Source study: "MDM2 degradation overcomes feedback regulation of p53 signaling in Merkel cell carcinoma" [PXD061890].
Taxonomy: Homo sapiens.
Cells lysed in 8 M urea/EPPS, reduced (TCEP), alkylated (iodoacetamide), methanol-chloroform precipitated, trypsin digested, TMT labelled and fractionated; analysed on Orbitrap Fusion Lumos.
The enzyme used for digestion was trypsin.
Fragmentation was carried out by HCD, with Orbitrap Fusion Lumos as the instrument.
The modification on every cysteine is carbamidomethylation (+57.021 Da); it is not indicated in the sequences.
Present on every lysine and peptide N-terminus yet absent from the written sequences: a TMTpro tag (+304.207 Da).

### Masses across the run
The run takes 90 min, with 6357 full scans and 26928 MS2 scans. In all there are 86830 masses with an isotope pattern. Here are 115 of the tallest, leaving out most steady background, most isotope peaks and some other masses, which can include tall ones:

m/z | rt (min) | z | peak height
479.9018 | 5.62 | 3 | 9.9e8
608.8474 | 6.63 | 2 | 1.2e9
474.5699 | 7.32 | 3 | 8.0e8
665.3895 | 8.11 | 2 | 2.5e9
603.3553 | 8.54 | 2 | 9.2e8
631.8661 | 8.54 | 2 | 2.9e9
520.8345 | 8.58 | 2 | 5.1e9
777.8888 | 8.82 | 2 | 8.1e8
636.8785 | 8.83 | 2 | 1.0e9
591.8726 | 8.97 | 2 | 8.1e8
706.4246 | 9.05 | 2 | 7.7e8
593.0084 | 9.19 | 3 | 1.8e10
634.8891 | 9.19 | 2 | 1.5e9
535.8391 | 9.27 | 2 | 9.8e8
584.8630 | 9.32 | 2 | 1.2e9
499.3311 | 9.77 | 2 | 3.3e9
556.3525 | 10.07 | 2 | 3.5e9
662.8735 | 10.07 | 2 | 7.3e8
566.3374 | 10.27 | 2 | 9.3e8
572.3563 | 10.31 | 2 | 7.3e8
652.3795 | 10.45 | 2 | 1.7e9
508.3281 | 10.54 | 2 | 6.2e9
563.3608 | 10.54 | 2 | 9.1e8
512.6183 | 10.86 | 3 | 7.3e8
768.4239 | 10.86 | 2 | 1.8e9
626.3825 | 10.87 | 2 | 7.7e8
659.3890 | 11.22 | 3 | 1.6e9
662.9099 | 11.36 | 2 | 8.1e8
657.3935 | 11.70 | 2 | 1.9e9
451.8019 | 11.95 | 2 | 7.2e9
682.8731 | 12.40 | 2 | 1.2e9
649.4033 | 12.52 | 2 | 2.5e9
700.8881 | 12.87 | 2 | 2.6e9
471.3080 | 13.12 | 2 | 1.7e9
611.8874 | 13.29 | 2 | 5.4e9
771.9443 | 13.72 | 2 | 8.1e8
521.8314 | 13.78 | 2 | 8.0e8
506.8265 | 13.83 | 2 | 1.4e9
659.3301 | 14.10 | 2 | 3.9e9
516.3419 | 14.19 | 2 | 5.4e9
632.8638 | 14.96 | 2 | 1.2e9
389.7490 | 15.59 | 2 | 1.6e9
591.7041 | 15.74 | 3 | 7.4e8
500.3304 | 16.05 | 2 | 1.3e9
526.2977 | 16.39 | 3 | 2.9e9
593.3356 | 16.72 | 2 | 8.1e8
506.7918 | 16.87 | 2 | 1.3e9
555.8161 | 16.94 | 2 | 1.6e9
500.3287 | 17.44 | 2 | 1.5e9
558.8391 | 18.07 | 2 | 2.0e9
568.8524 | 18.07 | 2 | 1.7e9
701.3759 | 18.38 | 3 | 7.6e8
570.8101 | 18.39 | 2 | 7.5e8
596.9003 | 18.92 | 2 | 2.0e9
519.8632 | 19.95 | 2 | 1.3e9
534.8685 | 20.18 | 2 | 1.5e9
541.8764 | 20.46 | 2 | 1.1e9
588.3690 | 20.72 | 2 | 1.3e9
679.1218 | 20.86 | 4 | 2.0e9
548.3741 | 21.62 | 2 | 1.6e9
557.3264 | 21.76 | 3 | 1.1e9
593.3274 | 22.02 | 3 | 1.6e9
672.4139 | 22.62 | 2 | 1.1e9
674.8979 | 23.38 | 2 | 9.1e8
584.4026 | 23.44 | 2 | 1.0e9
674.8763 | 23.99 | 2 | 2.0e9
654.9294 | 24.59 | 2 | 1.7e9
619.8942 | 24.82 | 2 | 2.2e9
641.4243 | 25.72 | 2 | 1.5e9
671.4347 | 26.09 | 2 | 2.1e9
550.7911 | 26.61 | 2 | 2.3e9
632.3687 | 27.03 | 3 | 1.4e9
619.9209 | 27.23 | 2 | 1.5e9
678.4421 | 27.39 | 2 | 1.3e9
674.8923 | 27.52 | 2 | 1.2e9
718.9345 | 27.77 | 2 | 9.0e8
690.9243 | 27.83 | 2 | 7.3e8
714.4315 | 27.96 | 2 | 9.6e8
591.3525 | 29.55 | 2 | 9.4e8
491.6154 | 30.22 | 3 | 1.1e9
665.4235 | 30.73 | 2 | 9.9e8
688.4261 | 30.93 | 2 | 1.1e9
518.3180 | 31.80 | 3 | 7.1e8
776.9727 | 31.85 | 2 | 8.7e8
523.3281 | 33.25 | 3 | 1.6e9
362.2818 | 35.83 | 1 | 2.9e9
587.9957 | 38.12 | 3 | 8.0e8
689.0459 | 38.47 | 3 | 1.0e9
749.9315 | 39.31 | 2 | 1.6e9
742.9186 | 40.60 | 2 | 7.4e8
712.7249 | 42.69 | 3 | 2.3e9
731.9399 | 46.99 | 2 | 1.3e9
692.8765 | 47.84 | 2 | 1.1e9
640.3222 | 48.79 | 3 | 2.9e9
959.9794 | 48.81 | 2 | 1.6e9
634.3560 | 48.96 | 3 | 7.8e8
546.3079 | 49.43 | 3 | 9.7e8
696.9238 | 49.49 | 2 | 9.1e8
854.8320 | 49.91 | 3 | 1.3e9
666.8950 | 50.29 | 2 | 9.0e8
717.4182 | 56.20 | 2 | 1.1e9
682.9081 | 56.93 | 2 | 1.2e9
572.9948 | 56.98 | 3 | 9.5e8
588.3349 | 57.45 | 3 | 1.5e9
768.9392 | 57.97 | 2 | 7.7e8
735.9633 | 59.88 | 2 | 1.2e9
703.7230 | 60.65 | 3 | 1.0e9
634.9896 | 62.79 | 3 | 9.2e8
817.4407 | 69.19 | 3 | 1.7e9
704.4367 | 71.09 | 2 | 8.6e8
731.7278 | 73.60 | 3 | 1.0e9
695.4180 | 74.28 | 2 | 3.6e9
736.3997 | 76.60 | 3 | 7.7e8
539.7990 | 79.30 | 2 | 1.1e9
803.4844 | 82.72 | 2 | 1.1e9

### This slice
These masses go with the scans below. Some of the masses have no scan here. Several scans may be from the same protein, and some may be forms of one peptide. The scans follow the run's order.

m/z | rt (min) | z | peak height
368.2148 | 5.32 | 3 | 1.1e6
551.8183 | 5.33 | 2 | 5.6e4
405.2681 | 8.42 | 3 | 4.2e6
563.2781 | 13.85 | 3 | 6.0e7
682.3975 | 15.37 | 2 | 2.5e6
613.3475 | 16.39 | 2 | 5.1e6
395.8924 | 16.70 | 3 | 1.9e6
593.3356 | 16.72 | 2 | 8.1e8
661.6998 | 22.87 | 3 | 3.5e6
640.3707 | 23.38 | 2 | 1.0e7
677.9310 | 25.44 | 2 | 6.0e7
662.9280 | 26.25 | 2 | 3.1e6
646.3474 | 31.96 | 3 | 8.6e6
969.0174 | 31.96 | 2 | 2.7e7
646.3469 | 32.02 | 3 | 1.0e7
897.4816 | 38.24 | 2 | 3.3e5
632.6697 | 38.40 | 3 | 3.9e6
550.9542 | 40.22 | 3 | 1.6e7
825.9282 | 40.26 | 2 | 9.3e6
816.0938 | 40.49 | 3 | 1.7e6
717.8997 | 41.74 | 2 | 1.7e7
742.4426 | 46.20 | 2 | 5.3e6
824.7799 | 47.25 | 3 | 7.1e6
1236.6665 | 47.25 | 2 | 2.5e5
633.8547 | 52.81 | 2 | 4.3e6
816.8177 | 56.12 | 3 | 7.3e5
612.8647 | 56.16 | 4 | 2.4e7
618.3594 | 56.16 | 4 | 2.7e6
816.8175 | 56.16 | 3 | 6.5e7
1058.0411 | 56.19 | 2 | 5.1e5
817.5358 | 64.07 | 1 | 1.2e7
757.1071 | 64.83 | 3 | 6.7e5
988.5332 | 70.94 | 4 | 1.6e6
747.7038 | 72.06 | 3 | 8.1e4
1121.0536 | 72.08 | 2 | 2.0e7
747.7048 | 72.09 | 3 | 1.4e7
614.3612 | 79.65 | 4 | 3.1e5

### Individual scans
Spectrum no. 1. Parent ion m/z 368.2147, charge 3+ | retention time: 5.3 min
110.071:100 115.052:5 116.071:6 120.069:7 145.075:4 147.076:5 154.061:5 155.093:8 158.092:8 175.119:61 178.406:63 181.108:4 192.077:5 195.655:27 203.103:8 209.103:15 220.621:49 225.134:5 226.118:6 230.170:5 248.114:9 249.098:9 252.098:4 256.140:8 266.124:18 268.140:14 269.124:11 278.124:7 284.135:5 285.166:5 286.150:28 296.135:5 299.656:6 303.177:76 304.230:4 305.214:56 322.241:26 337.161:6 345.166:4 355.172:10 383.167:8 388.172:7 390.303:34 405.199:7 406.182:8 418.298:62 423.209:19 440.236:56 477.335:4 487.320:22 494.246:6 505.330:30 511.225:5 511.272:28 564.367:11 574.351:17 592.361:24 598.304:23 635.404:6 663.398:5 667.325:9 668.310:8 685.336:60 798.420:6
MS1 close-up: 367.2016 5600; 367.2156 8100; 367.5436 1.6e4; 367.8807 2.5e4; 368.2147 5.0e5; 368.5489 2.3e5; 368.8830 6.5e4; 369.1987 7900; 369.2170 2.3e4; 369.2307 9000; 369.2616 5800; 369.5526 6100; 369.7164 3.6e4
Candidate sequences:
#1 ISSAHQR | 99%
Protein: Vesicle-trafficking protein SEC22a (SEC22A, Q96IW7)
Ion assignments:
Imm-H 110.071
y2 303.177
b1 418.298
y1 175.119
y6 685.336
whole tag 305.214
y3 440.236
y3^2+ 220.621
a1 390.303
b2 505.330
y4 511.272
y2-NH3 286.150
b3 592.361
y5 598.304
b2-H2O 487.320
y3-NH3 423.209
int HQ 266.124
b3-H2O 574.351
int AH 209.103
a3 564.367
y6-H2O 667.325
y6-NH3 668.310
y4^2+ 256.140
int SSAH 383.167
y1-NH3 158.092
int SAH-H2O 278.124
int AHQ 337.161
a4 635.404
y4-NH3 494.246
y5^2+ 299.656
b4 663.398
int SAH 296.135
y2-H2O 285.166
a2 477.335
int AH-CO 181.108

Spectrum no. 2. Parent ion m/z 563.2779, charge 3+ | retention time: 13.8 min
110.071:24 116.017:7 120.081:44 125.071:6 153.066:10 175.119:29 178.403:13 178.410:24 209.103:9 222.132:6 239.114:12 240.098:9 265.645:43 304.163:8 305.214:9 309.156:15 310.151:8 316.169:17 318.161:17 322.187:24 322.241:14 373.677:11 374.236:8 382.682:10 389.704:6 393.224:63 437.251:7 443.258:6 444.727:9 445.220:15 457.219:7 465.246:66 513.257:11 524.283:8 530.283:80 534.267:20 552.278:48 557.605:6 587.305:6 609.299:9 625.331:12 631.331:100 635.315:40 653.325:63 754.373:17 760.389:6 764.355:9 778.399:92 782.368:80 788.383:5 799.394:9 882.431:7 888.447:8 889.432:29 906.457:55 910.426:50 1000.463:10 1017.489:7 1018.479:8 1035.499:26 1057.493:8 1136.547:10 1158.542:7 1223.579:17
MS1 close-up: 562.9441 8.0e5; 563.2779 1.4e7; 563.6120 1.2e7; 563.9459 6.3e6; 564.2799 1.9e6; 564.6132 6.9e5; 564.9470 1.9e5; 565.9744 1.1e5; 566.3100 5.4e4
Candidate sequences:
#1 CSTEQFTHAFR | 99%
Protein: E3 ubiquitin-protein ligase ZNF598 (ZNF598, Q86UK7)
Ion assignments:
y5 631.331
y6 778.399
y4 530.283
b4 782.368
b1 465.246
b3 653.325
y3 393.224
y7 906.457
b5 910.426
b2 552.278
Imm-F 120.081
y4^2+ 265.645
b3-H2O 635.315
y1 175.119
y7-NH3 889.432
y8 1035.499
y2 322.187
Imm-H 110.071
b2-H2O 534.267
y5^2+ 316.169
y10 1223.579
a4 754.373
y7-NH3^2+ 445.220
a3 625.331
int TH 239.114
y4-NH3 513.257
y9 1136.547
b4-H2O 764.355
int HA 209.103
y7-H2O^2+ 444.727
whole tag 305.214
b6 1057.493
y8-NH3 1018.479
int THA 310.151
a2 524.283
y7-H2O 888.447
a5 882.431
int FTHA 457.219
a1 437.251
b7 1158.542
y8-H2O 1017.489
y6-H2O 760.389
y6^2+ 389.704
parent-NH3^3+ 557.605

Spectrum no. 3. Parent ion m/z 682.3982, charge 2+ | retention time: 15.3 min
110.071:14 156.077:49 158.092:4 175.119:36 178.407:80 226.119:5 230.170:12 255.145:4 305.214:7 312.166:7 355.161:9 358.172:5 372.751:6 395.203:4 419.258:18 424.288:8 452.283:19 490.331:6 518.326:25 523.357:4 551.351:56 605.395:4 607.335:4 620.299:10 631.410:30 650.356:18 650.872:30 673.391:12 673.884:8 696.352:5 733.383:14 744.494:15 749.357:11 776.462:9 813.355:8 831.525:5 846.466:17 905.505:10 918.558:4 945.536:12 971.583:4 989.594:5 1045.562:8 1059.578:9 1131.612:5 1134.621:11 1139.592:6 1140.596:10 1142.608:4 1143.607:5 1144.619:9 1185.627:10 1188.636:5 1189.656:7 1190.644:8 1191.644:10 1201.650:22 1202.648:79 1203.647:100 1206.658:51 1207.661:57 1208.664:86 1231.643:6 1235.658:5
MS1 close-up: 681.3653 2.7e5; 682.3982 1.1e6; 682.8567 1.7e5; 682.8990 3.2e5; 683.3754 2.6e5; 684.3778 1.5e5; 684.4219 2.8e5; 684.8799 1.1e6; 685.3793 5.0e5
Candidate sequences:
#1 NVIISSAAER | 99%
Protein: Ribonuclease P protein subunit p30 (RPP30, P78346)
Ion assignments:
y1 175.119
b3 631.410
b2 518.326
b1 419.258
y8 846.466
b4 744.494
y7 733.383
y9 945.536
parent-H2O^2+ 673.391
y6 620.299
parent-NH3^2+ 673.884
whole tag 305.214
a2 490.331
b5 831.525
y3-NH3 358.172
b7 989.594
b7-H2O 971.583
b6 918.558
y1-NH3 158.092

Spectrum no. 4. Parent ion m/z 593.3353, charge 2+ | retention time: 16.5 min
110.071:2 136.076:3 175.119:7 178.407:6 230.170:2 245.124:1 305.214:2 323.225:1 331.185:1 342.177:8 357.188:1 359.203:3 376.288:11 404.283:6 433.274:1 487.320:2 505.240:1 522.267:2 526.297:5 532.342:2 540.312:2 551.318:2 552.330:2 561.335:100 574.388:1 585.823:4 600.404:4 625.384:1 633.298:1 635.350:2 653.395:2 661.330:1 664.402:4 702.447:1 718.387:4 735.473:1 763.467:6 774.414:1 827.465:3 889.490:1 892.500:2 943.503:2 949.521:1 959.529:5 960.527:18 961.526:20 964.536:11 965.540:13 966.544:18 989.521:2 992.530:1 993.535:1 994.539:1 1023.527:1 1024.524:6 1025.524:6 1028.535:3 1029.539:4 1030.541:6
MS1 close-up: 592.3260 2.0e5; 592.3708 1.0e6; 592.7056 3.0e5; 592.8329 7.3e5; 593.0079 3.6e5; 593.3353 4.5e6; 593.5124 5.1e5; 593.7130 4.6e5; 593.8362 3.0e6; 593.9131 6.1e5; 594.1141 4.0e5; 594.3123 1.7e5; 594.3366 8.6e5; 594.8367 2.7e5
Candidate sequences:
#1 VM[Oxidation]LYPSR | 99%
Protein: Large ribosomal subunit protein eL33 (RPL35A, P18077)
Ion assignments:
parent-CH4SO^2+ 561.335
a1 376.288
y3-NH3 342.177
y1 175.119
b1 404.283
b4-CH4SO 763.467
y6-CH4SO 718.387
b3-CH4SO 600.404
b3 664.402
Imm-Y 136.076
y3 359.203
b4 827.465
b2 551.318
b2-CH4SO 487.320
y5 635.350
y4 522.267
whole tag 305.214
b6-H2O iso1 994.539
y4-NH3 505.240
b6-H2O 993.535
y2-NH3 245.124

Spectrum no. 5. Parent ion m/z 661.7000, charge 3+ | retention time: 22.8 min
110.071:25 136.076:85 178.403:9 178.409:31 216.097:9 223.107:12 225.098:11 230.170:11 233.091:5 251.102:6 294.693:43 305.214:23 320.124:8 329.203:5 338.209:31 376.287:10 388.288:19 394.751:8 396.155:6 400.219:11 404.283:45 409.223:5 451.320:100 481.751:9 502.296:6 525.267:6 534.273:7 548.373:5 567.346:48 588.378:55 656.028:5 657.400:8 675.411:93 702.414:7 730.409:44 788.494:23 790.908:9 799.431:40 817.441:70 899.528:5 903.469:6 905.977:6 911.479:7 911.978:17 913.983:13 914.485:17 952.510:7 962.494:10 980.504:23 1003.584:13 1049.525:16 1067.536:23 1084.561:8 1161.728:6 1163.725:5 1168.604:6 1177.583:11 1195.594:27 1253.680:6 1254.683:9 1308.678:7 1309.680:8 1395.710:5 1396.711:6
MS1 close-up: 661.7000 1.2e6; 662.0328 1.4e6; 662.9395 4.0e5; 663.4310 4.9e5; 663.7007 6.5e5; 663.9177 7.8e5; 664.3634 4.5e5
Candidate sequences:
#1 VYYSYSQISHK | 99%
Protein: Tuftelin-interacting protein 11 (TFIP11, Q9UBB9)
Ion assignments:
y1 451.320
y3 675.411
Imm-Y 136.076
b4 817.441
y2 588.378
b2 567.346
b1 404.283
b3 730.409
y2^2+ 294.693
b4-H2O 799.431
y3^2+ 338.209
b7 1195.594
Imm-H 110.071
whole tag 305.214
y4 788.494
b5 980.504
b6 1067.536
b6-H2O 1049.525
y6 1003.584
int YS-CO 223.107
b7-H2O 1177.583
int SH 225.098
a1 376.287
b5-H2O 962.494
int SQ 216.097
y8 iso1 1254.683
b8 iso1 1309.680
y3-H2O 657.400
y4^2+ 394.751
b8 1308.678
a5 952.510
a3 702.414
y8 1253.680
b9 iso1 1396.711
int YS 251.102
y6^2+ 502.296
parent-NH3^3+ 656.028
b9 1395.710
int YS-H2O 233.091
y3-H2O^2+ 329.203
y5-NH3 899.528

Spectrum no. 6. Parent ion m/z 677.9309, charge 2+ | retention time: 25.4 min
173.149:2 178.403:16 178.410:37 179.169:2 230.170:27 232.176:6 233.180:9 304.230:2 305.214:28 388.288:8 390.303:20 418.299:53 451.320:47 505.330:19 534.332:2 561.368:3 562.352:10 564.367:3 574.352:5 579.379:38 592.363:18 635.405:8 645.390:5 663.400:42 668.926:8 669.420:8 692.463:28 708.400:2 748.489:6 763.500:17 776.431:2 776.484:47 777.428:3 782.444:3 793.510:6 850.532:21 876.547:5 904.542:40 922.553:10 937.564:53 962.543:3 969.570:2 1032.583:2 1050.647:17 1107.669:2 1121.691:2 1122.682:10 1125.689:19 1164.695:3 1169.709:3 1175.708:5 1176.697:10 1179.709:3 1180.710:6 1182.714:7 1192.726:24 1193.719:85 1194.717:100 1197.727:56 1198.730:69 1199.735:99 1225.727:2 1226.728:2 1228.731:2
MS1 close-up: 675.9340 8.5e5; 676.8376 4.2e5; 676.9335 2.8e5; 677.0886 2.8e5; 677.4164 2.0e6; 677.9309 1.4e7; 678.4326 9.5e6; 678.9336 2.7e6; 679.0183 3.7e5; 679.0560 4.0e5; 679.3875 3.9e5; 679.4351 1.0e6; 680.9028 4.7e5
Candidate sequences:
#1 LSSALQK | 99%
Protein: Tuftelin-interacting protein 11 (TFIP11, Q9UBB9)
Ion assignments:
b1 418.299
y6 937.564
y1 451.320
b5 776.484
b4 663.400
b6 904.542
y2 579.379
y3 692.463
whole tag 305.214
y5 850.532
a1 390.303
b2 505.330
b3 592.363
y4 763.500
y2-NH3 562.352
parent-H2O^2+ 668.926
a4 635.405
parent-NH3^2+ 669.420
a5 748.489
b3-H2O 574.352
b4-H2O 645.390
a6 876.547
y2-H2O 561.368
a3 564.367

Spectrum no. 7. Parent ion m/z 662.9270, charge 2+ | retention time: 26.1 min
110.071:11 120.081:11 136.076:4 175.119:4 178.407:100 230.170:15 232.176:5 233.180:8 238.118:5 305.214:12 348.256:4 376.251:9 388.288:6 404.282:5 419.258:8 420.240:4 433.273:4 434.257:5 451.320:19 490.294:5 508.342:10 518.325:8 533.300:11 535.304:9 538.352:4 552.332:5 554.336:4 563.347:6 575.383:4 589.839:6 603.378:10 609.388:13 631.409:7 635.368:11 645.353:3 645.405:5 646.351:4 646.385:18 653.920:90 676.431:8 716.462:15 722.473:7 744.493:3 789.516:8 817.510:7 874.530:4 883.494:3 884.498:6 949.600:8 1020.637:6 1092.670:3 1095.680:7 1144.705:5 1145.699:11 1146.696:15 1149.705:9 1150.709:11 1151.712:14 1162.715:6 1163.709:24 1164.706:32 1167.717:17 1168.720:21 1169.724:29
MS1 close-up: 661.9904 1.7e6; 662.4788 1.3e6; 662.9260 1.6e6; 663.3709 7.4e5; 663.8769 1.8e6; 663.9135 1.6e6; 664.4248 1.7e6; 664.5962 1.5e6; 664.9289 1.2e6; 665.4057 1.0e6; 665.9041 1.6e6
Candidate sequences:
#1 AGGAVLTK | 55%
Protein: All-trans-retinol 13,14-reductase (RETSAT, Q6NUM9), if the peptide is right
Ion assignments:
parent-H2O^2+ 653.920
y1 451.320
whole tag 305.214
b1 376.251
y7 949.600
b3 490.294
b2 433.273
b7 874.530
a1 348.256

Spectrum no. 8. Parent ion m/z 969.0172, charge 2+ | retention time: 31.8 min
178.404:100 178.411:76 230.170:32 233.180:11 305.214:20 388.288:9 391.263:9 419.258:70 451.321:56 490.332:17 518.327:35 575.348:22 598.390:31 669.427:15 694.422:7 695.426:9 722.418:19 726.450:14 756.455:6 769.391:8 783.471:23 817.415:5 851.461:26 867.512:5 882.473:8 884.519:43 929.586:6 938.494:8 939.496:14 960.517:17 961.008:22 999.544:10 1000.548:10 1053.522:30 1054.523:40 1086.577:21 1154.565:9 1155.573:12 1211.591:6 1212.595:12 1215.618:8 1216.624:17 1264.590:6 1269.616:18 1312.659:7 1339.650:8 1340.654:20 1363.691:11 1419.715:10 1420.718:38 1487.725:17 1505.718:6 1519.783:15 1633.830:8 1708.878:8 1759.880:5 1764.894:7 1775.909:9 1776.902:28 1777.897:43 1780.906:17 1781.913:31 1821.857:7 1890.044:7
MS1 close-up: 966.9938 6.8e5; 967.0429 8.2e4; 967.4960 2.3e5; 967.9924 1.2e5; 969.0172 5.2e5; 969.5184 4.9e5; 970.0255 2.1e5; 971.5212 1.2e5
Candidate sequences:
#1 NVGFESDTGGAFK | 99%
Protein: Nuclear pore complex protein Nup50 (NUP50, Q9UKX7)
Ion assignments:
b1 419.258
y1 451.321
y6 884.519
b2 518.327
y2 598.390
b7 1053.522
b5 851.461
y5 783.471
b3 575.348
y8 1086.577
whole tag 305.214
b4 722.418
a2 490.332
y3 669.427
y4 726.450
b8 iso1 1155.573
y11 1419.715
y7 iso1 1000.548
y7 999.544
b8 1154.565
a1 391.263
b11 1339.650
b6 938.494
y9 1215.618
a4 694.422
b9 1211.591

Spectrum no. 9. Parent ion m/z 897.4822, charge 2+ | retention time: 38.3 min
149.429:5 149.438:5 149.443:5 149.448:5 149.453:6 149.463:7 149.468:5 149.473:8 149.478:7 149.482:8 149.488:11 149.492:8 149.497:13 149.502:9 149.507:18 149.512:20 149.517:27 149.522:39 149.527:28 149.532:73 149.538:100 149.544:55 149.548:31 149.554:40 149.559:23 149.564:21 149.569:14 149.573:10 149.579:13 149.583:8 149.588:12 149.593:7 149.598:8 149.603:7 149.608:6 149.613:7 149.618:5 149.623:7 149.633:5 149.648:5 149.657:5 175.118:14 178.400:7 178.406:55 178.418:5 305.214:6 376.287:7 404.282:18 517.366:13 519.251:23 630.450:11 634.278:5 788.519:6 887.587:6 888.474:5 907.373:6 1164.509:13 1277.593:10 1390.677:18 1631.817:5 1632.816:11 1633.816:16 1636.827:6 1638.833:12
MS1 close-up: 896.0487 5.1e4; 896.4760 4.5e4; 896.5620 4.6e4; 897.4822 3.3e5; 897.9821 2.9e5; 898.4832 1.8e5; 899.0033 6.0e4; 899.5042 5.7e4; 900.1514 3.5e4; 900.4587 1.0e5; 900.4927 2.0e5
Candidate sequences:
#1 VLLSAVSGEDTQDR | 99%
Protein: Eukaryotic translation initiation factor 3 subunit A (EIF3A, Q14152)
Ion assignments:
y4 519.251
y13 1390.677
b1 404.282
y1 175.118
b2 517.366
y11 1164.509
b3 630.450
y12 1277.593
a1 376.287
whole tag 305.214
y8 907.373
b5 788.519
b6 887.587
y5 634.278
parent-H2O^2+ 888.474

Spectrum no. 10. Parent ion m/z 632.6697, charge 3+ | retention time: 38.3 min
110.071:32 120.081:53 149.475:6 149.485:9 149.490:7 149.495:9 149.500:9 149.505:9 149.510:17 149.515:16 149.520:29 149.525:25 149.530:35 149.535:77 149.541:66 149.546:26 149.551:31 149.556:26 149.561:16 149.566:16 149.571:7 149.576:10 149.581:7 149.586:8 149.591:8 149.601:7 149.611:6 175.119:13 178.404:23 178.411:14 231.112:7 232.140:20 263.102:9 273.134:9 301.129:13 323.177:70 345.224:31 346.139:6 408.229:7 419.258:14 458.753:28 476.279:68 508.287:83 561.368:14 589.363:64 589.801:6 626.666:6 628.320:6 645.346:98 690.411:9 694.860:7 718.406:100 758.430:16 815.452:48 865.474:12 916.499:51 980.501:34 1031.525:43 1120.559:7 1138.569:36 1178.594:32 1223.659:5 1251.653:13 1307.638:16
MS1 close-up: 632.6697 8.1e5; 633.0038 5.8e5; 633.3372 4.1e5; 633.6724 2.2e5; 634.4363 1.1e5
Candidate sequences:
#1 NGLEFDTGIHYIGR | 99%
Protein: All-trans-retinol 13,14-reductase (RETSAT, Q6NUM9)
Ion assignments:
b4 718.406
y5 645.346
y4 508.287
y5^2+ 323.177
b2 476.279
b3 589.363
Imm-F 120.081
y8 916.499
y7 815.452
y9 1031.525
b8 1138.569
b6 980.501
y10 1178.594
Imm-H 110.071
y3 345.224
y8^2+ 458.753
y2 232.140
y11 1307.638
y6 758.430
a3 561.368
b1 419.258
b9 1251.653
y1 175.119
int HY 301.129
b5 865.474
a4 690.411
int FD 263.102
int HY-CO 273.134
b10^2+ 694.860
y7^2+ 408.229
b8-H2O 1120.559
y10^2+ 589.801
y5-NH3 628.320
parent-H2O^3+ 626.666
a9 1223.659

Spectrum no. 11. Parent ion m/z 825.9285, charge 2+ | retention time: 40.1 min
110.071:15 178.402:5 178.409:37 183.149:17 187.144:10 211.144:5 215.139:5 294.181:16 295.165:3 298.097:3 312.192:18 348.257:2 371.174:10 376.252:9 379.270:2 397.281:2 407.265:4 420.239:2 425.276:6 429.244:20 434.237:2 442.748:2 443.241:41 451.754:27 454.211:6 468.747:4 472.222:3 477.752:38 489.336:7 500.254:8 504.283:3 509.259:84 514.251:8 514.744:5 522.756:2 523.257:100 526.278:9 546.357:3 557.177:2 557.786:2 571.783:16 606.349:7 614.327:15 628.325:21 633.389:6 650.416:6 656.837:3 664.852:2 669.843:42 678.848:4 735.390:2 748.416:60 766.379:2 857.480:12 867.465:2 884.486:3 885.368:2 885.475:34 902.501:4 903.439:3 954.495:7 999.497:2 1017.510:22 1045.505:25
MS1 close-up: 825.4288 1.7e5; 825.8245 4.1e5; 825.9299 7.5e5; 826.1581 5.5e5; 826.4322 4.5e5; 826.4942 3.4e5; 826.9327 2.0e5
Candidate sequences:
#1 ALGSDHCPITLY | 99%
Protein: DNA repair nuclease/redox regulator APEX1 (APEX1, P27695)
Ion assignments:
b7^2+ 523.257
b5 748.416
b10-H2O^2+ 669.843
b6^2+ 443.241
b6 885.475
b7 1045.505
a7 1017.510
b9^2+ 628.325
int PIT 312.192
int PI-CO 183.149
int PIT-H2O 294.181
b8^2+ 571.783
Imm-H 110.071
a6 857.480
int IT-CO 187.144
int CPI 371.174
b1 376.252
b7-H2O^2+ 514.251
b2 489.336
y5 606.349
int PITL 425.276
b4 633.389
int IT 215.139
int PI 211.144
b10^2+ 678.848
b3 546.357
int HC 298.097
int CPIT 472.222
y2 295.165
y7 903.439
b6-H2O 867.465
b11^2+ 735.390
y6 766.379
a1 348.257
b6-H2O^2+ 434.237

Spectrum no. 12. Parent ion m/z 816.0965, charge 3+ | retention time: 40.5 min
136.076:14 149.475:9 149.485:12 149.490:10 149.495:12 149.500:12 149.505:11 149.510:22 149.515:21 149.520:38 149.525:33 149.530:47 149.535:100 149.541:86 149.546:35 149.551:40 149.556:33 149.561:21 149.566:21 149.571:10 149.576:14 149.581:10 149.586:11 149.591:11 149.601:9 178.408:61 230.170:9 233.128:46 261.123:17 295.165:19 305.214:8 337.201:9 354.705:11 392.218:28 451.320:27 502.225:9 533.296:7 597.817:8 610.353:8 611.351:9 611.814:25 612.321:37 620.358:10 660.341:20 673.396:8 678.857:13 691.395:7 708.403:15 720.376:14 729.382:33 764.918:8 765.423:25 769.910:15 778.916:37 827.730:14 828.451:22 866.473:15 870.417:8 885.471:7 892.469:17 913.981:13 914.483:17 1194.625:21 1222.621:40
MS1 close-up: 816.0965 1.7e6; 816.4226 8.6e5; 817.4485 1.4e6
Candidate sequences:
#1 KDASEGCTVVGGGVQ[Deamidated]PYL | 75%
Protein: Iroquois-class homeodomain protein IRX-2 (IRX2, Q9BZI1), if the peptide is right
Ion assignments:
b9^2+ 778.916
b8^2+ 729.382
y3 392.218
b10^2+ 828.451
y2 295.165
b13^2+ iso1 914.483
b9-H2O^2+ 769.910
Imm-Y 136.076
b8-H2O^2+ 720.376
b13^2+ 913.981
b7^2+ 678.857
whole tag 305.214
b12^2+ 885.471

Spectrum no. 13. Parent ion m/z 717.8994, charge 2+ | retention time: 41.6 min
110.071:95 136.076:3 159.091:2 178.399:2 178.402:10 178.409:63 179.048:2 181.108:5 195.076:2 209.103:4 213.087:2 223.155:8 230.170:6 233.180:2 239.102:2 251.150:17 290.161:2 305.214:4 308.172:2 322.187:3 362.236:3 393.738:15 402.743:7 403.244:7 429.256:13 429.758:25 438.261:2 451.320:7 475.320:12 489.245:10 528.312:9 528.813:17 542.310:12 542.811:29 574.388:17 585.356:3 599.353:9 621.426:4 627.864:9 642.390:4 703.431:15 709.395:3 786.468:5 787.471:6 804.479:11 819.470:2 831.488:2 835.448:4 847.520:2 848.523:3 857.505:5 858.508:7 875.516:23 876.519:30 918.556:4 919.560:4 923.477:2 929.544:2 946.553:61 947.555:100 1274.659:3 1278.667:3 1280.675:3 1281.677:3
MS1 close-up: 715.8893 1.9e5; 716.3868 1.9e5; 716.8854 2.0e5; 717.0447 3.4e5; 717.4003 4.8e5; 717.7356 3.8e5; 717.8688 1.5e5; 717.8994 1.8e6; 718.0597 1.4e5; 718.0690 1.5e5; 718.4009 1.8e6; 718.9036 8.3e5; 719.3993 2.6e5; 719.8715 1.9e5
Candidate sequences:
#1 GLVETAAHLGY | 99%
Protein: Ribonuclease P protein subunit p30 (RPP30, P78346)
Ion assignments:
Imm-H 110.071
b7 946.553
b6 875.516
b3 574.388
b4 703.431
b8^2+ 542.310
b2 475.320
b5 804.479
y4 489.245
b5-H2O 786.468
b6-H2O 857.505
a7 iso1 919.560
whole tag 305.214
a7 918.556
b1 362.236
int AHL 322.187
Imm-Y 136.076
y2 239.102
a6 847.520
int HLG 308.172

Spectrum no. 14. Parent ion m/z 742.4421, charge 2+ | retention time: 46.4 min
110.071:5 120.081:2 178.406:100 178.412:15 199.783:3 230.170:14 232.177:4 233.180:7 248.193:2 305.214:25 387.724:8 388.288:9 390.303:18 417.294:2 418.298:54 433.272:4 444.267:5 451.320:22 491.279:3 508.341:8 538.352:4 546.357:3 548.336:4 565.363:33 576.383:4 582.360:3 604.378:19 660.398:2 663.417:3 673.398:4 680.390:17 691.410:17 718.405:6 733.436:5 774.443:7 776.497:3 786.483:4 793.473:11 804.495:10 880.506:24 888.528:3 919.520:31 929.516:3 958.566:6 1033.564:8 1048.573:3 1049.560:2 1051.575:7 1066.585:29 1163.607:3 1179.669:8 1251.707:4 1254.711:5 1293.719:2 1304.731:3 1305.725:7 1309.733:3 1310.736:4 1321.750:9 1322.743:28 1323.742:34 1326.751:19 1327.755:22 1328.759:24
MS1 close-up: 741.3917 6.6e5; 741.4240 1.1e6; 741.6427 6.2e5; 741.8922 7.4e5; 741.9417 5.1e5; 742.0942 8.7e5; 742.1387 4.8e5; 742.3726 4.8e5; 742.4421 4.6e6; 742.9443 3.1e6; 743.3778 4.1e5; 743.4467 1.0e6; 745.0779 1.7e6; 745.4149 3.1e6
Candidate sequences:
#1 LWSLDNK | 99%
Protein: Striatin-4 (STRN4, Q9NRL3)
Ion assignments:
b1 418.298
y2 565.363
b5 919.520
y6 1066.585
whole tag 305.214
y5 880.506
y1 451.320
b2 604.378
a1 390.303
b3 691.410
y3 680.390
y4 793.473
b4 804.495
b6 1033.564
parent-H2O^2+ 733.436
b3-H2O 673.398
a2 576.383
b4-H2O 786.483
y2-NH3 548.336
a4 776.497
a3 663.417
y6-H2O 1048.573
y6-NH3 1049.560

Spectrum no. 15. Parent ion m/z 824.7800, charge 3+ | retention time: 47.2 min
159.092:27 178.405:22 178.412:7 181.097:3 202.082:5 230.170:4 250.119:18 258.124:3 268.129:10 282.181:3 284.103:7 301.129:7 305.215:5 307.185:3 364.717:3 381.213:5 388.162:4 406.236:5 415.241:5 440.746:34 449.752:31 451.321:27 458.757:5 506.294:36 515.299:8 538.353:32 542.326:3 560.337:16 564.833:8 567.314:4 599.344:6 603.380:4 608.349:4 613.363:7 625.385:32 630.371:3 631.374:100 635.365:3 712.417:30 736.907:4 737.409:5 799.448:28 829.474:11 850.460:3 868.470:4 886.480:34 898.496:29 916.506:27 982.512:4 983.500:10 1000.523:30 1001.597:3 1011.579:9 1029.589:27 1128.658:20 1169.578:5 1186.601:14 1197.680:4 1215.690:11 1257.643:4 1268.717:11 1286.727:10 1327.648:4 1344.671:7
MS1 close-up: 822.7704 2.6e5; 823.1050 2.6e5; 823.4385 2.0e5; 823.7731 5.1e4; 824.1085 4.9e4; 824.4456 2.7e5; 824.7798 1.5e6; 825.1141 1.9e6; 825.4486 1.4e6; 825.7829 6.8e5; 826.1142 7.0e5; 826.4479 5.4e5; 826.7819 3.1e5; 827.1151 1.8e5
Candidate sequences:
#1 PGTAPTSLVSAWNSSSSSK | 99%
Protein: E3 ubiquitin-protein ligase ZNF598 (ZNF598, Q86UK7)
Ion assignments:
b4 631.374
y6 886.480
y2 538.353
y3 625.385
y7 1000.523
y4 712.417
b7-H2O 898.496
y5 799.448
b7 916.506
Imm-W 159.092
y1 451.321
b8 1029.589
b9 1128.658
b3 560.337
y8 1186.601
b6 829.474
b11-H2O 1268.717
b10 1215.690
b11 1286.727
y7-NH3 983.500
b8-H2O 1011.579
y10 1344.671
b4-H2O 613.363
int WN 301.129
y8-NH3 1169.578
whole tag 305.215
int NS 202.082
y7-H2O 982.512
y9 1257.643
a4 603.380
b10-H2O 1197.680
y10-NH3 1327.648
y6-H2O 868.470
int WNS 388.162
a8 1001.597
int AW 258.124
b3-H2O 542.326

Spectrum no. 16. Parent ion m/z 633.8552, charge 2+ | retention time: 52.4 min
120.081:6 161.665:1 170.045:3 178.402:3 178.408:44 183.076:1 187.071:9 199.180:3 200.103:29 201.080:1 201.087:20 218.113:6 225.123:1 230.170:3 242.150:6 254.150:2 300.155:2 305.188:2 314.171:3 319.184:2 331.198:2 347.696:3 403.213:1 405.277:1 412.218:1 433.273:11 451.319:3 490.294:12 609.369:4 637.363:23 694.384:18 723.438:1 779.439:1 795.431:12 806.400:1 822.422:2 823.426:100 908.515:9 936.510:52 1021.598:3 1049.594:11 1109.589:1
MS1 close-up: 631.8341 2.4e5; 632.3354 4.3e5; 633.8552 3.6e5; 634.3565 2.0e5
Candidate sequences:
#1 QGFGELLQA | 99%
Protein: DNA repair nuclease/redox regulator APEX1 (APEX1, P27695)
Ion assignments:
b5 823.426
b6 936.510
y2-H2O 200.103
b3 637.363
y2-NH3 201.087
b4 694.384
a5 795.431
b2 490.294
b1 433.273
b7 1049.594
a6 908.515
int GE 187.071
Imm-F 120.081
int LQ 242.150
y2 218.113
a3 609.369
a7 1021.598
y3-NH3 314.171
y3 331.198
int GEL 300.155
a1 405.277
b5-NH3 806.400

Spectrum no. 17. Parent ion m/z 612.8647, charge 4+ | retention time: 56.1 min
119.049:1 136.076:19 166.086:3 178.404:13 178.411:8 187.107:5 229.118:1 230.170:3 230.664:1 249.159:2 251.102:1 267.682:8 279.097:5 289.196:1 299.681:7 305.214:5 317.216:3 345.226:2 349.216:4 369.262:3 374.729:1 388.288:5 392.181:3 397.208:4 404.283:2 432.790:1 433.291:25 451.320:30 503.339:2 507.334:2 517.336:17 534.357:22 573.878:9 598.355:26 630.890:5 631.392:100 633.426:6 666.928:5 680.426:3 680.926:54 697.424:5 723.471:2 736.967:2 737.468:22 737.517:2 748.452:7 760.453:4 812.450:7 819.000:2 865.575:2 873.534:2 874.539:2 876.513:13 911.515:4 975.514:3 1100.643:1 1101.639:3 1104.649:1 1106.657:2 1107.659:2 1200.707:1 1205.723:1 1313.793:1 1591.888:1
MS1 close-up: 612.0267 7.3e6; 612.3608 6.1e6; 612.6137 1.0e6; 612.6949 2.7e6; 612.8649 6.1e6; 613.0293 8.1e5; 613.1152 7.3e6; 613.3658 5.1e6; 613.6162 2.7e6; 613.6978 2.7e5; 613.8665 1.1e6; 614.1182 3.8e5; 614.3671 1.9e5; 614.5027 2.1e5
Candidate sequences:
#1 KQPALDVLYDVM[Oxidation]K | 99%
Protein: Eukaryotic translation initiation factor 3 subunit A (EIF3A, Q14152)
Ion assignments:
b6^2+ 631.392
b7^2+ 680.926
y1 451.320
y2 598.355
b2^2+ 433.291
y2-CH4SO 534.357
b8^2+ 737.468
Imm-Y 136.076
b4^2+ 517.336
b10^2+ 876.513
b5^2+ 573.878
y2-CH4SO^2+ 267.682
y4 812.450
y2^2+ 299.681
y4-CH4SO 748.452
y3-CH4SO 633.426
y3 697.424
whole tag 305.214
int YD 279.097
y5-CH4SO 911.515
int PALD 397.208
y3^2+ 349.216
int LYD 392.181
y3-CH4SO^2+ 317.216
b1^2+ 369.262
y5 975.514
b2 865.575
b9^2+ 819.000
b1 737.517
int YD-CO 251.102
int LD 229.118

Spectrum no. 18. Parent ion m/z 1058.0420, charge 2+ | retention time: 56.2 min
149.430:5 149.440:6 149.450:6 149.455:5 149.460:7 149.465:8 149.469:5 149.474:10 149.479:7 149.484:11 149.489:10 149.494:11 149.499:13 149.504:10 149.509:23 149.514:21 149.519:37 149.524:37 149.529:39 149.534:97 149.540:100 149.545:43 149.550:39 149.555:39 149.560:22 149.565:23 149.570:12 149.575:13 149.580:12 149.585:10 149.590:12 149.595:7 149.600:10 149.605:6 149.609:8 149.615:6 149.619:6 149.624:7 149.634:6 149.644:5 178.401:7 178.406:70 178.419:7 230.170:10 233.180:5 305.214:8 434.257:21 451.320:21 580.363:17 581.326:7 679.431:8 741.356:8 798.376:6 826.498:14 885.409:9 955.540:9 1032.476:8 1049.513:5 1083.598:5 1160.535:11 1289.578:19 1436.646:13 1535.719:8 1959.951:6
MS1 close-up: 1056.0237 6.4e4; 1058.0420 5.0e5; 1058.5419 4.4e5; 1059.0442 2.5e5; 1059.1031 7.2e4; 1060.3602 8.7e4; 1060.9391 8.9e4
Candidate sequences:
#1 EFCGSFQEFVEK | 99%
Protein: Tigger transposable element-derived protein 2 (TIGD2, Q4W5G0)
Ion assignments:
b1 434.257
y1 451.320
b8 1289.578
y2 580.363
y4 826.498
b9 1436.646
b7 1160.535
b5 885.409
y5 955.540
b6 1032.476
b10 1535.719
y3 679.431
whole tag 305.214
b3 741.356
b2 581.326
b4 798.376
y6 1083.598

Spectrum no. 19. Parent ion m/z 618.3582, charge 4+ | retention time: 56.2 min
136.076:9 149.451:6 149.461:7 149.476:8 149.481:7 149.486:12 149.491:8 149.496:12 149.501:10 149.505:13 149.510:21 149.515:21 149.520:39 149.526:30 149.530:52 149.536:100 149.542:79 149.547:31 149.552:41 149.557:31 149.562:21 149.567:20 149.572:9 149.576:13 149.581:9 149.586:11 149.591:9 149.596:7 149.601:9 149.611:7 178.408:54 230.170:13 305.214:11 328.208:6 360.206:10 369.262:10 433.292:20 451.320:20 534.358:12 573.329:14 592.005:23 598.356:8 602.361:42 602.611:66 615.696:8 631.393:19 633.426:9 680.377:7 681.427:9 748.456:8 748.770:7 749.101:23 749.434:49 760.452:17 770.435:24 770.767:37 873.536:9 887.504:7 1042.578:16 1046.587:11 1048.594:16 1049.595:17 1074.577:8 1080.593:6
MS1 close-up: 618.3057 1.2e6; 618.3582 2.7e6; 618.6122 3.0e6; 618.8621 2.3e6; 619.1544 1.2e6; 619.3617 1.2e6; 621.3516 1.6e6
Candidate sequences: not identified

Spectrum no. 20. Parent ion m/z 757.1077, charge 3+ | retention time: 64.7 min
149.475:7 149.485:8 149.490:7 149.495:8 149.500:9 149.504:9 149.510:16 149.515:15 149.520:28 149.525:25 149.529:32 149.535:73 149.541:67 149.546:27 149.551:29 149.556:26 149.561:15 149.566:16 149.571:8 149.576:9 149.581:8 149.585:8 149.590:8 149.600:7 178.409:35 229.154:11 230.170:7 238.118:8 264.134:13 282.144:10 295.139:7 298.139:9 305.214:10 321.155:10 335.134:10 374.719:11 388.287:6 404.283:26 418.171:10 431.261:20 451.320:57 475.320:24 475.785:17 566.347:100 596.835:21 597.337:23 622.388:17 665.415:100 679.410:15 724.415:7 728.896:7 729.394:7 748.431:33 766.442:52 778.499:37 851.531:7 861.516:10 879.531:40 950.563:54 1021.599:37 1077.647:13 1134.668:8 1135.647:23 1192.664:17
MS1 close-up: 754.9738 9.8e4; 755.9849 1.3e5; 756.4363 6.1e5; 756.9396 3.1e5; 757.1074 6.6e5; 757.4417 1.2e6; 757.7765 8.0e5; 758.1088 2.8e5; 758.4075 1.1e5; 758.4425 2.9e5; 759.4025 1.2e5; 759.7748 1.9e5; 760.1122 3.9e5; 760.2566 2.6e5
Candidate sequences:
#1 VAFGSLAANGPTTLVDK | 99%
Protein: Nuclear pore complex protein Nup50 (NUP50, Q9UKX7)
Ion assignments:
y3 665.415
y2 566.347
y1 451.320
b7 950.563
b5 766.442
b6 879.531
y4 778.499
b8 1021.599
b5-H2O 748.431
b1 404.283
b2 475.320
b9 1135.647
b3 622.388
b10 1192.664
b4 679.410
y7 1077.647
whole tag 305.214
b6-H2O 861.516
y8 1134.668
a6 851.531

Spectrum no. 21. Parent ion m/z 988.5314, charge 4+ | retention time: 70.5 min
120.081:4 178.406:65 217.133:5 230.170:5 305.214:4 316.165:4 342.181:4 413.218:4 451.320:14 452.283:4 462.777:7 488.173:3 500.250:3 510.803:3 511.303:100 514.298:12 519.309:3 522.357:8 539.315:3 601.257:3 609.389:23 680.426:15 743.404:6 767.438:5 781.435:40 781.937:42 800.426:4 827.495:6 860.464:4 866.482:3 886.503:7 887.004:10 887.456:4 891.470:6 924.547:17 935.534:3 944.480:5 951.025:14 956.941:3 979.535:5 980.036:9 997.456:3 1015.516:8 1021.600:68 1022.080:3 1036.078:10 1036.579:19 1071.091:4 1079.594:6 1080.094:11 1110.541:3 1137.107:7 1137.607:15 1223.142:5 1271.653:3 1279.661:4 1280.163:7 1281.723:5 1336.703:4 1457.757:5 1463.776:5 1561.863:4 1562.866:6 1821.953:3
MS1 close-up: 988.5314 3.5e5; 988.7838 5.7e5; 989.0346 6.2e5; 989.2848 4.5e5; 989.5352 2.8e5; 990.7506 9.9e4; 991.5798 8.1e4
Candidate sequences:
#1 FSGFGSGAGGKPLEGLSN[Deamidated]GNNITSAPPFASAK | 85%
Protein: Nuclear pore complex protein Nup50 (NUP50, Q9UKX7)
Ion assignments:
y7^2+ 511.303
y7 1021.600
b11^2+ iso1 781.937
b11^2+ 781.435
y3 609.389
b16^2+ iso1 1036.579
y6 924.547
y4 680.426
b18^2+ iso1 1137.607
y1 451.320
b14^2+ 951.025
b17^2+ iso1 1080.094
b13^2+ iso1 887.004
b16^2+ 1036.078
b15^2+ iso1 980.036
y2 522.357
b8 1015.516
y6^2+ 462.777
b18^2+ 1137.107
b13^2+ 886.503
b21^2+ iso1 1280.163
y5 827.495
b11 iso1 1562.866
b17^2+ 1079.594
b4 743.404
b15^2+ 979.535
b7 944.480
int PFA 316.165
b11 1561.863
int PPF 342.181
b6 887.456
b1 452.283
int APPF 413.218
Imm-F 120.081
b5 800.426
whole tag 305.214
b21^2+ 1279.661
int PPFAS 500.250
b2 539.315

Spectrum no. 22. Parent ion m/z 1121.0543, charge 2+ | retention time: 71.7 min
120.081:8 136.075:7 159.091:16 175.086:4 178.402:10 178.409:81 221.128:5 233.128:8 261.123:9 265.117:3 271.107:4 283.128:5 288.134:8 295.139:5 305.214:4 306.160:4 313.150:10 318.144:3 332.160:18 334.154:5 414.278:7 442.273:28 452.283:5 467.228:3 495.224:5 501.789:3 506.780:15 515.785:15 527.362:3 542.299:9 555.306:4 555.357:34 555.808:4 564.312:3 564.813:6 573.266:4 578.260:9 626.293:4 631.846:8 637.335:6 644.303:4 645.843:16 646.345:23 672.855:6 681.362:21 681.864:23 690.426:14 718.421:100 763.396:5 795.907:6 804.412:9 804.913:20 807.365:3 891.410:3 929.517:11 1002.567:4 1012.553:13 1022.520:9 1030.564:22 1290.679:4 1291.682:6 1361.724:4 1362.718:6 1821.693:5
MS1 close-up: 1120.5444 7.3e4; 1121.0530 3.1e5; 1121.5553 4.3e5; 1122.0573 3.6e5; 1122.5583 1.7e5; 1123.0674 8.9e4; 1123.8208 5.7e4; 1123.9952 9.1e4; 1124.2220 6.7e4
Candidate sequences:
#1 HLYPNTPYAYTFWTY | 99%
Protein: DNA repair nuclease/redox regulator APEX1 (APEX1, P27695)
Ion assignments:
b3 718.421
b2 555.357
b1 442.273
b9^2+ iso1 681.864
b8^2+ iso1 646.345
b6 1030.564
b9^2+ 681.362
int PYA 332.160
Imm-W 159.091
b8^2+ 645.843
a3 690.426
b6-H2O 1012.553
b5 929.517
int PNT 313.150
b11-H2O^2+ 804.412
int YP 261.123
int YP-CO 233.128
Imm-F 120.081
int WT 288.134
a1 414.278
Imm-Y 136.075
b9-NH3^2+ 672.855
b9 iso1 1362.718
b8 iso1 1291.682
b8-NH3^2+ 637.335
int FW 334.154
y2 283.128
int PNT-H2O 295.139
int PYAY 495.224
a6 1002.567
b7-H2O^2+ iso1 555.808
int PNTPYA 644.303
int PNTPY 573.266
b8 1290.679
int FW-CO 306.160
b9 1361.724
whole tag 305.214
b7-H2O^2+ 555.306
b7^2+ 564.312
a2 527.362
y2-H2O 265.117

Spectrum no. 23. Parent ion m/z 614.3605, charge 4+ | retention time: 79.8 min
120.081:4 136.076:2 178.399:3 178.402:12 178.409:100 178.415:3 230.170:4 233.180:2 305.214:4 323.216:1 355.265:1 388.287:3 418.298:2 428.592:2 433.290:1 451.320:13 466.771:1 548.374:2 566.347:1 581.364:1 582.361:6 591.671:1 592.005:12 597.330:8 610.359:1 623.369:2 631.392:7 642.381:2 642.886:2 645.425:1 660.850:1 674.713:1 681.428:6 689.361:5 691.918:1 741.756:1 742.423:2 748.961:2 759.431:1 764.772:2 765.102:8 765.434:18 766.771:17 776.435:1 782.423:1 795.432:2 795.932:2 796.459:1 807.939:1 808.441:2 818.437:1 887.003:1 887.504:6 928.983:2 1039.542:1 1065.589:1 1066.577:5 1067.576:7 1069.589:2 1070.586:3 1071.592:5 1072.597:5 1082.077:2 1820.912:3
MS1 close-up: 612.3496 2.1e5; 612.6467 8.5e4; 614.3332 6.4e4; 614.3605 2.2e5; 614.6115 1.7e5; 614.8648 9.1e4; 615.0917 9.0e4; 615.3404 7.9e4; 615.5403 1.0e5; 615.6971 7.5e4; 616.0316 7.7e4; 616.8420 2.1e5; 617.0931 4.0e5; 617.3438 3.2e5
Candidate sequences:
#1 KQPALDVLYDVMK plus a sodium ion in place of a proton (+21.982 Da), site not determined | 40%
Protein: Eukaryotic translation initiation factor 3 subunit A (EIF3A, Q14152), if the peptide is right
Ion assignments:
y1 451.320
y2 582.361
y3 681.428
b10^2+ 887.504
y6 1072.597
whole tag 305.214
y11^2+ iso1 795.932
b6^2+ iso1 642.886
y11^2+ 795.432
b6^2+ 642.381
Imm-Y 136.076
y4 796.459
b7^2+ 691.918
b2^2+ 433.290

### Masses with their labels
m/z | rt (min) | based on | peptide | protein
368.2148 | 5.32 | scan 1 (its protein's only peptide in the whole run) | ISSAHQR | SEC22A (rests on one peptide)
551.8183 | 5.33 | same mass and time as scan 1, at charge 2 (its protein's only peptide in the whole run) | ISSAHQR | SEC22A (rests on one peptide)
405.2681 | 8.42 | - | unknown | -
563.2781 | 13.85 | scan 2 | CSTEQFTHAFR | ZNF598
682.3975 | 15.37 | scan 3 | NVIISSAAER | RPP30
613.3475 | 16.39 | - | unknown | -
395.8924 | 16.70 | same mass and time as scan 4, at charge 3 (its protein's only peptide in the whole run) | VM[Oxidation]LYPSR | RPL35A (rests on one peptide)
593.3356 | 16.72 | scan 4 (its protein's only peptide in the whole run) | VM[Oxidation]LYPSR | RPL35A (rests on one peptide)
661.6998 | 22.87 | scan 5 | VYYSYSQISHK | TFIP11
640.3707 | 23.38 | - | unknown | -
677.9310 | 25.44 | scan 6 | LSSALQK | TFIP11
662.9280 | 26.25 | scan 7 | AGGAVLTK (uncertain) | RETSAT, if the peptide is right
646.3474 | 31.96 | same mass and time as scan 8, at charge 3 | NVGFESDTGGAFK | NUP50
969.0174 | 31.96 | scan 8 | NVGFESDTGGAFK | NUP50
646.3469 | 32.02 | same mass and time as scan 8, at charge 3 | NVGFESDTGGAFK | NUP50
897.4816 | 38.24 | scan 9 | VLLSAVSGEDTQDR | EIF3A
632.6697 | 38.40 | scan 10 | NGLEFDTGIHYIGR | RETSAT
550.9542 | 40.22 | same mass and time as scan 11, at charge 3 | ALGSDHCPITLY | APEX1
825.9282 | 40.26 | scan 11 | ALGSDHCPITLY | APEX1
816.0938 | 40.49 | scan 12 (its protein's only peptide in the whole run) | KDASEGCTVVGGGVQ[Deamidated]PYL (uncertain) | IRX2, if the peptide is right (rests on one peptide)
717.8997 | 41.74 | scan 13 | GLVETAAHLGY | RPP30
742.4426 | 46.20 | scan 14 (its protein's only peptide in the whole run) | LWSLDNK | STRN4 (rests on one peptide)
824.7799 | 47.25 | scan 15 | PGTAPTSLVSAWNSSSSSK | ZNF598
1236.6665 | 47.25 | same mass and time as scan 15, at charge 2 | PGTAPTSLVSAWNSSSSSK | ZNF598
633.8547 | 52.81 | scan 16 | QGFGELLQA | APEX1
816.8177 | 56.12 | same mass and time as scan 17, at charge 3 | KQPALDVLYDVM[Oxidation]K | EIF3A
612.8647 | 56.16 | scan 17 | KQPALDVLYDVM[Oxidation]K | EIF3A
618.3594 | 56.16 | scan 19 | unknown | -
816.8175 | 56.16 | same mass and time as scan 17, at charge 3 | KQPALDVLYDVM[Oxidation]K | EIF3A
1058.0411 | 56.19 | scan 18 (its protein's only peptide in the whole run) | EFCGSFQEFVEK | TIGD2 (rests on one peptide)
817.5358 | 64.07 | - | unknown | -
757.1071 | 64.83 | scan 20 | VAFGSLAANGPTTLVDK | NUP50
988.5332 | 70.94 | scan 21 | FSGFGSGAGGKPLEGLSN[Deamidated]GNNITSAPPFASAK | NUP50
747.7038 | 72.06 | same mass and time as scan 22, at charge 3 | HLYPNTPYAYTFWTY | APEX1
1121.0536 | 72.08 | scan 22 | HLYPNTPYAYTFWTY | APEX1
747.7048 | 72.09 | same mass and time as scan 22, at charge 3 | HLYPNTPYAYTFWTY | APEX1
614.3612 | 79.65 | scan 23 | KQPALDVLYDVMK with a sodium ion in place of a proton (+21.982 Da); the site is not settled (only a guess) | EIF3A, if the peptide is right

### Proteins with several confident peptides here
- Scans 2 and 15: 2 peptides of E3 ubiquitin-protein ligase ZNF598 (ZNF598, Q86UK7). These scans cover residues 247-257 and 496-514 of its 904 residues.
- Scans 3 and 13: 2 peptides of Ribonuclease P protein subunit p30 (RPP30, P78346). These scans cover residues 20-30 and 184-193 of its 268 residues.
- Scans 5 and 6: 2 peptides of Tuftelin-interacting protein 11 (TFIP11, Q9UBB9). These scans cover residues 278-288 and 574-580 of its 837 residues.
- Scans 8, 20 and 21: 3 peptides of Nuclear pore complex protein Nup50 (NUP50, Q9UKX7). These scans cover residues 47-59, 73-104 and 111-127 of its 468 residues.
- Scans 9 and 17: 2 peptides of Eukaryotic translation initiation factor 3 subunit A (EIF3A, Q14152). These scans cover residues 24-36 and 127-140 of its 1382 residues. Scan 23 may belong here too.
- Scans 11, 16 and 22: 3 peptides of DNA repair nuclease/redox regulator APEX1 (APEX1, P27695). These scans cover residues 238-246, 255-269 and 304-315 of its 318 residues.